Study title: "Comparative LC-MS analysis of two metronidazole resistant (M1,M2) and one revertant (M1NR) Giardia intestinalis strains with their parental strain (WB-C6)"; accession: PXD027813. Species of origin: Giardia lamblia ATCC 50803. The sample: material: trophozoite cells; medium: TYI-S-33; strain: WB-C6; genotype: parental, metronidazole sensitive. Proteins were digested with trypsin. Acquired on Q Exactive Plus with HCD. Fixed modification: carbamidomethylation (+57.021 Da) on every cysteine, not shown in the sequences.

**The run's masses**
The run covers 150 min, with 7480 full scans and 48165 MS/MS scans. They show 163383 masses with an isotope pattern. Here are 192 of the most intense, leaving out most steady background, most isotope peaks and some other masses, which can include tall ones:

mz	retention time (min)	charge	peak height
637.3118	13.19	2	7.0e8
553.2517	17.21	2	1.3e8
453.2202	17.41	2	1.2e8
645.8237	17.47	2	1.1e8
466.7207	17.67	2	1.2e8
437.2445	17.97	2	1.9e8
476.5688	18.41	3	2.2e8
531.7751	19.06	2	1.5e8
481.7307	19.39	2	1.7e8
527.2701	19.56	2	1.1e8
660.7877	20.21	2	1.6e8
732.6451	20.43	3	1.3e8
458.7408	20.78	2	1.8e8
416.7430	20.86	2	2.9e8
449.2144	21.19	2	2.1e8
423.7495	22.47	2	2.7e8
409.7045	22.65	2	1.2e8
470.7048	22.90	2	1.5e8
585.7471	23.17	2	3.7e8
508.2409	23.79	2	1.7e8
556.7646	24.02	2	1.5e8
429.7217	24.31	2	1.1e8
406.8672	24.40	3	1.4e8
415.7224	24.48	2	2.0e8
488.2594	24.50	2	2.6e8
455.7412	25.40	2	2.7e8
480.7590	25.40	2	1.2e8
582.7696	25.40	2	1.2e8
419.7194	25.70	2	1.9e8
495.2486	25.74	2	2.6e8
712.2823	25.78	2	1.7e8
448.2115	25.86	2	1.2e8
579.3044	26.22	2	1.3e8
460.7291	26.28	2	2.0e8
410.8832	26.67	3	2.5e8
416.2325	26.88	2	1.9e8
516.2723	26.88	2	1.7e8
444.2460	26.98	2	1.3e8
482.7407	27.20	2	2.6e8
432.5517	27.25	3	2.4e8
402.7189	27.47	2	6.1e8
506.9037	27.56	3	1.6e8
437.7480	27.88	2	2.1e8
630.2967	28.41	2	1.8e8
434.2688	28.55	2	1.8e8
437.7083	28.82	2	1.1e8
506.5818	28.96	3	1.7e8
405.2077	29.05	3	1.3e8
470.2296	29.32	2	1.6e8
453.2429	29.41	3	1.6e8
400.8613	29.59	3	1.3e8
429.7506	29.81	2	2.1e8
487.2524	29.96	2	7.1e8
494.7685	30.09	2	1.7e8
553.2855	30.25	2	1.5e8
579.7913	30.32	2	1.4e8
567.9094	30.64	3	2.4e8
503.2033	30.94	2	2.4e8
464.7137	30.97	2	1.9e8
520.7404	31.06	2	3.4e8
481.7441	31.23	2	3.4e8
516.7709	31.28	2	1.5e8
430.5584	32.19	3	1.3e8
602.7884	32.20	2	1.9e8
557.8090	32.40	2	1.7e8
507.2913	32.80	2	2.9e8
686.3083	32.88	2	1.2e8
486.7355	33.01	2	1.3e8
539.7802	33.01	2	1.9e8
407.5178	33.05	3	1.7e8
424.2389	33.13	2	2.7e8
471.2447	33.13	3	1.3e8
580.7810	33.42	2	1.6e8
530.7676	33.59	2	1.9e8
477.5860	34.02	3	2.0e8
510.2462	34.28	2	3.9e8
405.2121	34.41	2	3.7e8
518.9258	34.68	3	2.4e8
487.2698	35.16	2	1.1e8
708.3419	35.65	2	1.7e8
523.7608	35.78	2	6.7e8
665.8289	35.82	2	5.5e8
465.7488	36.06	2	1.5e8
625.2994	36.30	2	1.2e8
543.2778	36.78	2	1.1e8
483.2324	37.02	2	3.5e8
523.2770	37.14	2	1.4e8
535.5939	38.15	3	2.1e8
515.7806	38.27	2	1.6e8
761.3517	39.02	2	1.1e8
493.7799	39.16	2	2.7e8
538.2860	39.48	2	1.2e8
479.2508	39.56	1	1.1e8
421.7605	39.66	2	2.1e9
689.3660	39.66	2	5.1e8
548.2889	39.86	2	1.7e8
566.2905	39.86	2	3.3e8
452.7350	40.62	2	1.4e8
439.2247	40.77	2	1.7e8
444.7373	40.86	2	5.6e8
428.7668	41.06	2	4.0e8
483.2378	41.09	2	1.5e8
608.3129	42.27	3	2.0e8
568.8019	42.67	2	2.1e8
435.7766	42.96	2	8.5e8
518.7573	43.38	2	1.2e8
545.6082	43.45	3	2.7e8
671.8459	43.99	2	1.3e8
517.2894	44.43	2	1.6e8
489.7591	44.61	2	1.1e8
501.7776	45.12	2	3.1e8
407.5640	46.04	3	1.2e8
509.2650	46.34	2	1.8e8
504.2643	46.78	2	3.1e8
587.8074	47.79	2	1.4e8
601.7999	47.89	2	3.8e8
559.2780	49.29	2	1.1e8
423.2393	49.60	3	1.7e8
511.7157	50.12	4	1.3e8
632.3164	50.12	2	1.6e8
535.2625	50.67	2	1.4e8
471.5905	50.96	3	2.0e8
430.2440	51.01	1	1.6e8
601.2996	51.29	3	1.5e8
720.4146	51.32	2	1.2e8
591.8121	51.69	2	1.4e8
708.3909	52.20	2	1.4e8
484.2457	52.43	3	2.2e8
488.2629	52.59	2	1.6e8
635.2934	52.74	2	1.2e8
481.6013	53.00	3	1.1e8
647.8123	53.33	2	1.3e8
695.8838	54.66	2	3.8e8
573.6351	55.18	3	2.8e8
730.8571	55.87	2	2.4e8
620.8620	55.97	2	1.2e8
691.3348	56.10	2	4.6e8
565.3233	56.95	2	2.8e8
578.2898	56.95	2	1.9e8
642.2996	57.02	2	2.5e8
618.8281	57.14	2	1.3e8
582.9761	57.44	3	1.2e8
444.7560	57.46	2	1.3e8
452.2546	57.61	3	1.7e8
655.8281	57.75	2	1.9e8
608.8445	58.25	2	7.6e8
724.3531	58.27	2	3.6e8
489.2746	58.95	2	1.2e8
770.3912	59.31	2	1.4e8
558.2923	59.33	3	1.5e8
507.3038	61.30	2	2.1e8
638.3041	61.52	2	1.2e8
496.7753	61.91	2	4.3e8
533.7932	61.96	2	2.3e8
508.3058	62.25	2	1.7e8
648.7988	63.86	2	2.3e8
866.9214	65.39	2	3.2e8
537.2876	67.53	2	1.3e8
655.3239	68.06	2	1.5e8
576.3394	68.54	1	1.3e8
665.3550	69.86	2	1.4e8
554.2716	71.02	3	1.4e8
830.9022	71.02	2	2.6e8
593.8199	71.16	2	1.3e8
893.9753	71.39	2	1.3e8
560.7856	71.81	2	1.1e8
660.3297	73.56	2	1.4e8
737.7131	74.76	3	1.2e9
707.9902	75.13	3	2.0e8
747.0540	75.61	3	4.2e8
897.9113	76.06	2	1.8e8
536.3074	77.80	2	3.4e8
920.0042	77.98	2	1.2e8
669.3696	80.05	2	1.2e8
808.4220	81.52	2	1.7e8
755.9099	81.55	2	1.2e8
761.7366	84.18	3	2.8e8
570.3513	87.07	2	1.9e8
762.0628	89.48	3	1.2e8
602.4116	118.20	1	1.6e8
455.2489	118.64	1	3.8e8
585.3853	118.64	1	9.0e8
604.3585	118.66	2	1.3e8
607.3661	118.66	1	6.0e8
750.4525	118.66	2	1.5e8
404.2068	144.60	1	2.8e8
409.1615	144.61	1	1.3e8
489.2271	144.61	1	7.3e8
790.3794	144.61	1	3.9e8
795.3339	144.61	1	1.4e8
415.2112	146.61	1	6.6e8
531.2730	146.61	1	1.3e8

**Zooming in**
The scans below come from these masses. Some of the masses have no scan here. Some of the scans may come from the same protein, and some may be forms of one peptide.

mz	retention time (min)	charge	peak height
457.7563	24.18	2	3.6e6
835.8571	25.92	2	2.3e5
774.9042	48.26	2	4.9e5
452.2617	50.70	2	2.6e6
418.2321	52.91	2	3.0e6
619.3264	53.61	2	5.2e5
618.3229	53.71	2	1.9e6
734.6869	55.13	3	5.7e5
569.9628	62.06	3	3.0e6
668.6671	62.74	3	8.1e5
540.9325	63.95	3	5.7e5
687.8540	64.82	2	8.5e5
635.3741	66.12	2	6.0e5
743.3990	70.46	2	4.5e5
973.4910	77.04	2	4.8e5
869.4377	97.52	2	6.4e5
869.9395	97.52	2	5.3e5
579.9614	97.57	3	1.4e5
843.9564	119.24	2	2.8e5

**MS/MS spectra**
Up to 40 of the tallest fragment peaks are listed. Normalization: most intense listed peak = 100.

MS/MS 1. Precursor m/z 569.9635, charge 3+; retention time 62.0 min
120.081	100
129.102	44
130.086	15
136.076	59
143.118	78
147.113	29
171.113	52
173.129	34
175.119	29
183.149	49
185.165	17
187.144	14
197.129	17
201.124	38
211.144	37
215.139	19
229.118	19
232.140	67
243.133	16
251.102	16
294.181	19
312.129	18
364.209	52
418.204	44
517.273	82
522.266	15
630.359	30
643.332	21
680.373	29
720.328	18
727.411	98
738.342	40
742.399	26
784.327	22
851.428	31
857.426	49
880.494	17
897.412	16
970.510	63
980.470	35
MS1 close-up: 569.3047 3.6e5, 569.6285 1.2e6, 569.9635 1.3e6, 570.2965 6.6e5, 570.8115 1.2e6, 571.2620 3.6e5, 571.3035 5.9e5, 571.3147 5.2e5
Peptide: SSHPISELEPLVADGR selected as M+1 [99%]
Matched peaks: 175.119 y1 +R, 232.140 y2 +G, 418.204 y4 +AD, 517.273 y5 +V, 630.359 y6 +L, 727.411 y7 +P, 364.209 y7^2+, 312.129 b3 +SSH, 522.266 b5 +PI, 738.342 b7 +SE, 851.428 b8 +L, 980.470 b9 +E, 720.328 b7-18

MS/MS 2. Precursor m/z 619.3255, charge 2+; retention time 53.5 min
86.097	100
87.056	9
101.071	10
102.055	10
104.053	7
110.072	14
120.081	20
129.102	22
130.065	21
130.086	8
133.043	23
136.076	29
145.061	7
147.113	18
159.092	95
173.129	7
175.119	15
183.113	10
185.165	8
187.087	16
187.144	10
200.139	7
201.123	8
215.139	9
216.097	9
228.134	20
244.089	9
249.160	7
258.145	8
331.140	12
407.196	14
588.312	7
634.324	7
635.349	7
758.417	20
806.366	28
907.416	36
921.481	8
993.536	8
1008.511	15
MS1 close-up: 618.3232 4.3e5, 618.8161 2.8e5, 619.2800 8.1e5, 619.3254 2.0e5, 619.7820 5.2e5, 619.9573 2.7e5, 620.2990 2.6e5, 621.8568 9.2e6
Peptide: INSYGLENAVR selected as M+2 [99%]
Matched peaks: 175.119 y1 +R, 588.312 y5, 758.417 y7 +GL, 921.481 y8 +Y, 1008.511 y9 +S, 228.134 b2 +IN, 200.139 a2, 86.097 L/I immonium, 87.056 N immonium, 102.055 E immonium, 136.076 Y immonium

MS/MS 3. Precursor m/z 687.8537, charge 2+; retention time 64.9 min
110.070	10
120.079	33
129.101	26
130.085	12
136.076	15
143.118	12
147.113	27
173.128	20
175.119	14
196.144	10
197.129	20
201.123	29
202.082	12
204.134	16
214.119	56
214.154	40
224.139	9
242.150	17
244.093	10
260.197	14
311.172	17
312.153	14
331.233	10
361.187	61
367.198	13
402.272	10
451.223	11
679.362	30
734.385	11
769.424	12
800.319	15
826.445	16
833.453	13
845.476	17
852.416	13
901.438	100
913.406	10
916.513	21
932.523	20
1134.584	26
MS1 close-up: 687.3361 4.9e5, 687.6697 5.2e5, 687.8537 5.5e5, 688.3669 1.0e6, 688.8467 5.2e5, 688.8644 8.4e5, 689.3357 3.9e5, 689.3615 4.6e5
Peptide: VNFIPGDQELSR [65%]; alternatively anything else [35%]
Matched peaks: 175.119 y1 +R, 901.438 y8, 451.223 y8^2+, 214.119 b2 +VN, 361.187 b3 +F, 120.079 F immonium

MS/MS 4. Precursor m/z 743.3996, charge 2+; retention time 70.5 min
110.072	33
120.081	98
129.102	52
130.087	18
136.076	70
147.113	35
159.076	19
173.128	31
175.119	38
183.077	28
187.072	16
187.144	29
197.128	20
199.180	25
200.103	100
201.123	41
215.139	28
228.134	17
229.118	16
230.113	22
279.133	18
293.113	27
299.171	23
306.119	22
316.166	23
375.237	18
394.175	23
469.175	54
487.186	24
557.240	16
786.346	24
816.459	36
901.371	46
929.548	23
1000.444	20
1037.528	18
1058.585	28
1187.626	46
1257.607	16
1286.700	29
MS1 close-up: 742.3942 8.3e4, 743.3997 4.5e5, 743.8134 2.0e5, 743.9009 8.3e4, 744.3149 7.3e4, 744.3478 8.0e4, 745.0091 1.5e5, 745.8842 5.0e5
Peptide: VSFISVEGYQQVK selected as M+2 [55%]; alternatively anything else [45%]
Matched peaks: 147.113 y1 +K, 1037.528 y9, 129.102 y1-18, 130.087 y1-17, 316.166 b3-18, 120.081 F immonium, 136.076 Y immonium

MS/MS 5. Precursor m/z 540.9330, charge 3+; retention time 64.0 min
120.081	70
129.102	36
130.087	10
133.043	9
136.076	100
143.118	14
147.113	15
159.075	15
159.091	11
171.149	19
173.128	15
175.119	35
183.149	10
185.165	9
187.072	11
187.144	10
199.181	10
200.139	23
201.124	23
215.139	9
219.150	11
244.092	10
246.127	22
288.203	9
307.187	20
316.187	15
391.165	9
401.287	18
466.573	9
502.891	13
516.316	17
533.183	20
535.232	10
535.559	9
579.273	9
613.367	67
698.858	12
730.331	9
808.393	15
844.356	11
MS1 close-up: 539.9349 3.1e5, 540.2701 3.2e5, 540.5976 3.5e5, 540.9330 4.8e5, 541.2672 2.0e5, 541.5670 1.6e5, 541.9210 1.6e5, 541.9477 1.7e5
Peptide: EHAASFSNYPDILR selected as M+1 [90%]
Matched peaks: 175.119 y1 +R, 288.203 y2 +L, 401.287 y3 +I, 516.316 y4 +D, 613.367 y5 +P, 307.187 y5^2+, 844.356 b8, 159.075 internal-AS, 120.081 F immonium, 136.076 Y immonium

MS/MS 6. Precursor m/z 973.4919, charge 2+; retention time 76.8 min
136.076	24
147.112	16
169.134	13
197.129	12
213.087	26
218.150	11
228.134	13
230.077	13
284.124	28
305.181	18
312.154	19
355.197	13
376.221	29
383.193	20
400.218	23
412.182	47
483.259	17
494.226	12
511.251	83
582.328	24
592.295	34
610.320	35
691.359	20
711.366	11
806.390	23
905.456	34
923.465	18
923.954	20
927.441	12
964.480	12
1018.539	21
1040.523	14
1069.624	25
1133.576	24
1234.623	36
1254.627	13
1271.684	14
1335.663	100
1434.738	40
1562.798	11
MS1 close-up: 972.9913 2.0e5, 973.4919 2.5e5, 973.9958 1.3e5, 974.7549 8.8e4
Peptide: VPDAQVTTDIVDVTDASAK selected as M+1 [99%]
Matched peaks: 147.112 y1 +K, 218.150 y2 +A, 305.181 y3 +S, 376.221 y4 +A, 592.295 y6 +TD, 691.359 y7 +V, 806.390 y8 +D, 905.456 y9 +V, 1018.539 y10 +I, 1133.576 y11 +D, 1234.623 y12 +T, 1335.663 y13 +T, 1434.738 y14 +V, 1562.798 y15 +Q, 923.465 y18^2+ +PDA, 197.129 b2 +VP, 312.154 b3 +D, 383.193 b4 +A, 511.251 b5 +Q, 610.320 b6 +V, 711.366 b7 +T, 927.441 b9 +TD, 1040.523 b10 +I, 1254.627 b12 +VD, 494.226 b5-17, 169.134 a2, 355.197 a4, 483.259 a5, 582.328 a6, 964.480 prec-17^2+, 213.087 internal-PD, 228.134 internal-QV, 284.124 internal-PDA, 400.218 internal-AQVT, 412.182 internal-PDAQ

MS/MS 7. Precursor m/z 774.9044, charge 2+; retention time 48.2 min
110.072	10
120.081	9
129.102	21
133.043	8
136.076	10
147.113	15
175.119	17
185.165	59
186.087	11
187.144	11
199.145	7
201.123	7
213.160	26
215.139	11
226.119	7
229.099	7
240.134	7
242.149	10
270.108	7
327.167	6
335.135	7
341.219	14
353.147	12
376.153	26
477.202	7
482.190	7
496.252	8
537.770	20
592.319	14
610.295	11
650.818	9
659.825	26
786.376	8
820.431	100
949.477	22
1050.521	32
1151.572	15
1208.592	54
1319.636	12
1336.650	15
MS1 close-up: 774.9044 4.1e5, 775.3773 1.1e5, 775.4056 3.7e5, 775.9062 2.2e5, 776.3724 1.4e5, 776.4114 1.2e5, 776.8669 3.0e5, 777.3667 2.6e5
Peptide: VIQGTTEPLNSAYR [99%]
Matched peaks: 175.119 y1 +R, 496.252 y4 +SAY, 610.295 y5 +N, 820.431 y7 +PL, 949.477 y8 +E, 1050.521 y9 +T, 1151.572 y10 +T, 1208.592 y11 +G, 1336.650 y12 +Q, 213.160 b2 +VI, 341.219 b3 +Q, 1319.636 y12-17, 659.825 y12-18^2+, 185.165 a2, 186.087 internal-QG, 242.149 internal-IQ, 136.076 Y immonium

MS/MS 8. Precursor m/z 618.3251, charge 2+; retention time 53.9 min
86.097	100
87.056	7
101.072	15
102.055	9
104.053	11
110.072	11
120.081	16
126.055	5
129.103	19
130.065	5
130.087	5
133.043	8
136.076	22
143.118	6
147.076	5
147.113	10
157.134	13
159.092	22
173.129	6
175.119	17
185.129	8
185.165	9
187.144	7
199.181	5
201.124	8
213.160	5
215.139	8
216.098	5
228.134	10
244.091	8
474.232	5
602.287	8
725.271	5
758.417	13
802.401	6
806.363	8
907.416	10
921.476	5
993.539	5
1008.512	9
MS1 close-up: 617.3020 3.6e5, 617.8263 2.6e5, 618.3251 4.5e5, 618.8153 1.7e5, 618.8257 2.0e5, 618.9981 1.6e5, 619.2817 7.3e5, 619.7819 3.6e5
Peptide: INSYGLENAVR [90%]
Matched peaks: 175.119 y1 +R, 758.417 y7, 921.476 y8 +Y, 1008.512 y9 +S, 228.134 b2 +IN, 86.097 L/I immonium, 87.056 N immonium, 102.055 E immonium, 136.076 Y immonium

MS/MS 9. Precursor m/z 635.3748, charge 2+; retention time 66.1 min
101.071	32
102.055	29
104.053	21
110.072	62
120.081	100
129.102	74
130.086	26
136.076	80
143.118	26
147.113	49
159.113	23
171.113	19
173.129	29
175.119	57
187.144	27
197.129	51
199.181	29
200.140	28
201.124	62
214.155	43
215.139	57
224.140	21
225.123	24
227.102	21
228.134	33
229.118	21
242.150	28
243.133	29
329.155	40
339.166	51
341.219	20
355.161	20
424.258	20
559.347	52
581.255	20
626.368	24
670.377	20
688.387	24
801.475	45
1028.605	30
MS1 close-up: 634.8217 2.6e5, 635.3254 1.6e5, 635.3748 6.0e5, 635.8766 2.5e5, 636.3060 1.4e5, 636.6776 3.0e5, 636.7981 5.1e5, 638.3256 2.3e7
Peptide: QLNIIEPTLTK [99%]
Matched peaks: 147.113 y1 +K, 559.347 y5, 688.387 y6 +E, 801.475 y7 +I, 1028.605 y9 +NI, 242.150 b2 +QL, 129.102 y1-18, 130.086 y1-17, 670.377 y6-18, 224.140 b2-18, 225.123 b2-17, 339.166 b3-17, 101.071 a1, 214.155 a2, 626.368 prec-18^2+, 341.219 internal-LNI, 102.055 E immonium

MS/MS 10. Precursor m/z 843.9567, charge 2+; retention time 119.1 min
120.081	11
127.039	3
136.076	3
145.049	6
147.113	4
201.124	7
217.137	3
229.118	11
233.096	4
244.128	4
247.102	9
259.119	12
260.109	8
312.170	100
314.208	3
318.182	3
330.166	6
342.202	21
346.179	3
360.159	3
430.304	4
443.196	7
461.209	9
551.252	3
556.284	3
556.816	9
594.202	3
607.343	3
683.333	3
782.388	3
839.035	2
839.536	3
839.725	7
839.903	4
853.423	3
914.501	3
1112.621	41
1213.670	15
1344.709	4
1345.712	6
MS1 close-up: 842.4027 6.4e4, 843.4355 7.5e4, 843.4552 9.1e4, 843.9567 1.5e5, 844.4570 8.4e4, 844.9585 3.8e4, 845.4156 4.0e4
Peptide: LDIMTPEEVLDVALK selected as M+1 [90%]
Matched peaks: 147.113 y1 +K, 430.304 y4 +VAL, 1112.621 y10, 556.816 y10^2+, 1213.670 y11 +T, 607.343 y11^2+, 1344.709 y12 +M, 229.118 b2 +LD, 342.202 b3 +I, 556.284 b5-18, 201.124 a2, 314.208 a3, 346.179 internal-IMT, 360.159 internal-DIM, 461.209 internal-DIMT, 1345.712 y12 13C

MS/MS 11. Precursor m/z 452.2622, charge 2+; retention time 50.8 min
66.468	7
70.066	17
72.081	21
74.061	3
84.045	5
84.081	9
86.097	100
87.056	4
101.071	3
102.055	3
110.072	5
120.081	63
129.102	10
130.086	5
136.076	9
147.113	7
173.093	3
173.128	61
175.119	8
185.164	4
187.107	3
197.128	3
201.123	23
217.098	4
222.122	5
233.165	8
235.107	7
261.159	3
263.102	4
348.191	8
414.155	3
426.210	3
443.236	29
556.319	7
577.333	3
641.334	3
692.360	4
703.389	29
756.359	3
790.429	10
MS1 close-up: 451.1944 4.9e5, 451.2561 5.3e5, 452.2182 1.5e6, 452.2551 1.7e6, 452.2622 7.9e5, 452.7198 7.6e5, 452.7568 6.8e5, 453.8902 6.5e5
Peptide: ISADSLGLK [35%]; alternatively anything else [65%]
Matched peaks: 147.113 y1 +K, 703.389 y7, 790.429 y8 +S, 201.123 b2 +IS, 129.102 y1-18, 130.086 y1-17, 173.128 a2, 84.081 K-17 immonium, 86.097 L/I immonium

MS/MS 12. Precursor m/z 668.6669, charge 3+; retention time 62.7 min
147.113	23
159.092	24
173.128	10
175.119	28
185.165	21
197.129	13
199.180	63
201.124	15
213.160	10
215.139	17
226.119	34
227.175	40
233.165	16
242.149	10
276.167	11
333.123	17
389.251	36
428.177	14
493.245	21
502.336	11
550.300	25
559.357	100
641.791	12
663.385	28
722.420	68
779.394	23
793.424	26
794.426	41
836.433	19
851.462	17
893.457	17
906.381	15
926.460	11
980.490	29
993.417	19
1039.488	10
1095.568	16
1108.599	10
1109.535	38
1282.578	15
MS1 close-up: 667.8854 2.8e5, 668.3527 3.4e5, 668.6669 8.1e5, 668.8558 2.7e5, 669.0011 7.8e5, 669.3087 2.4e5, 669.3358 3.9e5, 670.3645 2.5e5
Peptide: LVEHAITCDNEYGILTR [99%]
Matched peaks: 175.119 y1 +R, 276.167 y2 +T, 389.251 y3 +L, 502.336 y4 +I, 559.357 y5 +G, 722.420 y6 +Y, 851.462 y7 +E, 213.160 b2 +LV, 550.300 b5 +EHA, 663.385 b6 +I, 1039.488 b9 +TCD, 1282.578 b11 +NE, 641.791 b11^2+, 185.165 a2, 197.129 internal-IT-18, 199.180 internal-IL-28, 215.139 internal-IT, 227.175 internal-IL

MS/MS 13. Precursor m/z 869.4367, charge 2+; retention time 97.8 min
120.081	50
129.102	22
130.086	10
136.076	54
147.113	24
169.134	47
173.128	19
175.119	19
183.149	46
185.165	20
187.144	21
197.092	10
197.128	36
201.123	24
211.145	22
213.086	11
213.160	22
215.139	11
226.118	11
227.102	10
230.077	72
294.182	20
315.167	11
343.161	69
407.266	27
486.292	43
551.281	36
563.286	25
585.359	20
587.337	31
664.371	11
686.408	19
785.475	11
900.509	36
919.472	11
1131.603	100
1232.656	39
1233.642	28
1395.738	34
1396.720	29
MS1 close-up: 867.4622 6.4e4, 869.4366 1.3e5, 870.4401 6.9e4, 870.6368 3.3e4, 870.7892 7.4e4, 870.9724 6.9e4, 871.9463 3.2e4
Peptide: NDIYTPQELLGFAEK [99%]
Matched peaks: 147.113 y1 +K, 551.281 y5, 664.371 y6 +L, 1131.603 y10, 1232.656 y11 +T, 230.077 b2 +ND, 343.161 b3 +I, 129.102 y1-18, 130.086 y1-17, 315.167 a3, 226.118 internal-PQ, 120.081 F immonium, 136.076 Y immonium

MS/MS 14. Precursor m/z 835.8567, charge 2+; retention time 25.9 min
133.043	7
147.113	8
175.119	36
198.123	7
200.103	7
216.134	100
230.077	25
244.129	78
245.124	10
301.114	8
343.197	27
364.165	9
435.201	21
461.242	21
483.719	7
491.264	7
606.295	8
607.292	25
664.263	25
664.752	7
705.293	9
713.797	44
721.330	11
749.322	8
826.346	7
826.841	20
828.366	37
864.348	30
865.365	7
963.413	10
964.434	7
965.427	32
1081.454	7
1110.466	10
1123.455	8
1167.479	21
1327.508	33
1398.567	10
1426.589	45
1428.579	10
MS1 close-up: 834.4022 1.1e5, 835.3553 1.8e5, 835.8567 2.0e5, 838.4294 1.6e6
Peptide: not identified

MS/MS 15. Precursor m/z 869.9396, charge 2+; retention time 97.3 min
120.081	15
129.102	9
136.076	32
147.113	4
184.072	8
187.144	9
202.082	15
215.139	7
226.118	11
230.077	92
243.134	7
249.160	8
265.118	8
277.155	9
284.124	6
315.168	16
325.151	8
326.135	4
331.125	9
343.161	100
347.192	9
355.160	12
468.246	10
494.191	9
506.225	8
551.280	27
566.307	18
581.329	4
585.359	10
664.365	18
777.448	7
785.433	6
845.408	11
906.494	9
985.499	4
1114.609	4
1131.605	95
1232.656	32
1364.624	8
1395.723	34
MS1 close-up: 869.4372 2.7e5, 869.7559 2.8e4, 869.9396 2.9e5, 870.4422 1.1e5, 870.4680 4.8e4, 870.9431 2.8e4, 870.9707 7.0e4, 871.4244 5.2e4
Peptide: NDIYTPQELLGFAEK selected as M+1 [99%]
Matched peaks: 147.113 y1 +K, 347.192 y3 +AE, 551.280 y5 +GF, 664.365 y6 +L, 777.448 y7 +L, 906.494 y8 +E, 1131.605 y10 +PQ, 566.307 y10^2+, 1232.656 y11 +T, 1395.723 y12 +Y, 230.077 b2 +ND, 343.161 b3 +I, 506.225 b4 +Y, 129.102 y1-18, 325.151 b3-18, 326.135 b3-17, 202.082 a2, 315.168 a3, 215.139 internal-EL-28, 226.118 internal-PQ, 243.134 internal-EL, 249.160 internal-IY-28, 265.118 internal-YT, 277.155 internal-IY, 355.160 internal-PQE, 468.246 internal-PQEL, 581.329 internal-PQELL, 120.081 F immonium, 136.076 Y immonium

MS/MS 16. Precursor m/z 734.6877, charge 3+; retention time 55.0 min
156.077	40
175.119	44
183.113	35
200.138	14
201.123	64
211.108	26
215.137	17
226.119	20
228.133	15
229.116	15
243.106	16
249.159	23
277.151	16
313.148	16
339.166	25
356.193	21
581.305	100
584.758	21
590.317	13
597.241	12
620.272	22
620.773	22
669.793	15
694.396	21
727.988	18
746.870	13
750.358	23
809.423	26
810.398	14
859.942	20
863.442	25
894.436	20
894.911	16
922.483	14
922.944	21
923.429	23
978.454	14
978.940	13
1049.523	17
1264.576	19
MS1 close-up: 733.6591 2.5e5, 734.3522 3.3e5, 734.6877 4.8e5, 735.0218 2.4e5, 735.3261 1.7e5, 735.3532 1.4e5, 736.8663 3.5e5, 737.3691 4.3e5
Peptide: LEDSHHYSQAAVLCTLGSGR selected as M+1 [90%]
Matched peaks: 175.119 y1 +R, 590.317 y6, 750.358 y7 +C, 863.442 y8 +L, 810.398 y15^2+, 584.758 b10^2+, 620.272 b11^2+ +A, 215.137 a2, 620.773 b11^2+ 13C

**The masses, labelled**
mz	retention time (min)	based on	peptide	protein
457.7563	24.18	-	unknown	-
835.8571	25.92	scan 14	unknown	-
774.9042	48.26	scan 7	VIQGTTEPLNSAYR	Helicase (A8B488)
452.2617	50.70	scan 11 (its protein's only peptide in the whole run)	ISADSLGLK (only a guess)	ABC transporter, ATP-binding protein (A0A644EYL3), if the peptide is right (rests on one peptide)
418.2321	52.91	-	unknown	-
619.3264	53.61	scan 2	INSYGLENAVR selected as M+2	non-specific serine/threonine protein kinase (A8B882)
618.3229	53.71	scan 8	INSYGLENAVR	non-specific serine/threonine protein kinase (A8B882)
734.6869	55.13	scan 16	LEDSHHYSQAAVLCTLGSGR selected as M+1	GL50803_0017105
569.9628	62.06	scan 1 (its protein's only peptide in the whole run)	SSHPISELEPLVADGR selected as M+1	ABC transporter, ATP-binding protein (A0A644EYL3) (rests on one peptide)
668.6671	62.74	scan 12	LVEHAITCDNEYGILTR	Helicase (A8B488)
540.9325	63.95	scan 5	EHAASFSNYPDILR selected as M+1	GL50803_0017105
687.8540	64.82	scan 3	VNFIPGDQELSR (uncertain)	GL50803_0017105, if the peptide is right
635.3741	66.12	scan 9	QLNIIEPTLTK	GL50803_0017105
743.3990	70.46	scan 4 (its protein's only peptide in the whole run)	VSFISVEGYQQVK selected as M+2 (uncertain)	Alpha/beta hydrolase family protein (A8BNI9), if the peptide is right (rests on one peptide)
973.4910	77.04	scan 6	VPDAQVTTDIVDVTDASAK selected as M+1	non-specific serine/threonine protein kinase (A8B882)
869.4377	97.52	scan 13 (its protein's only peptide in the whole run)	NDIYTPQELLGFAEK	Alpha/beta hydrolase family protein (A8BNI9) (rests on one peptide)
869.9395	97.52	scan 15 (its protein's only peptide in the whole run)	NDIYTPQELLGFAEK selected as M+1	Alpha/beta hydrolase family protein (A8BNI9) (rests on one peptide)
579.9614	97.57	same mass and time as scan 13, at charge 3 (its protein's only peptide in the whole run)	NDIYTPQELLGFAEK	Alpha/beta hydrolase family protein (A8BNI9) (rests on one peptide)
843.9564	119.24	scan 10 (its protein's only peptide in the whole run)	LDIMTPEEVLDVALK selected as M+1	ABC transporter, ATP-binding protein (A0A644EYL3) (rests on one peptide)

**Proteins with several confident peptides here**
- Scans 1 and 10: 2 peptides of ABC transporter, ATP-binding protein (GL50803_0017165, A0A644EYL3). These scans cover residues 772-787 and 803-817 of its 846 residues. Scan 11 may belong here too.
- Scans 2, 6 and 8: 2 peptides of non-specific serine/threonine protein kinase (GL50803_0017069, A8B882). These scans cover residues 330-348 and 451-461 of its 523 residues.
- Scans 5, 9 and 16: 3 peptides of Intraflagellar transport protein 172 (GL50803_0017105, A8BJ87). These scans cover residues 930-949, 1197-1210 and 1327-1337 of its 1960 residues. Scan 3 may belong here too.
- Scans 7 and 12: 2 peptides of Helicase (GL50803_0017146, A8B488). These scans cover residues 568-581 and 1023-1039 of its 1361 residues.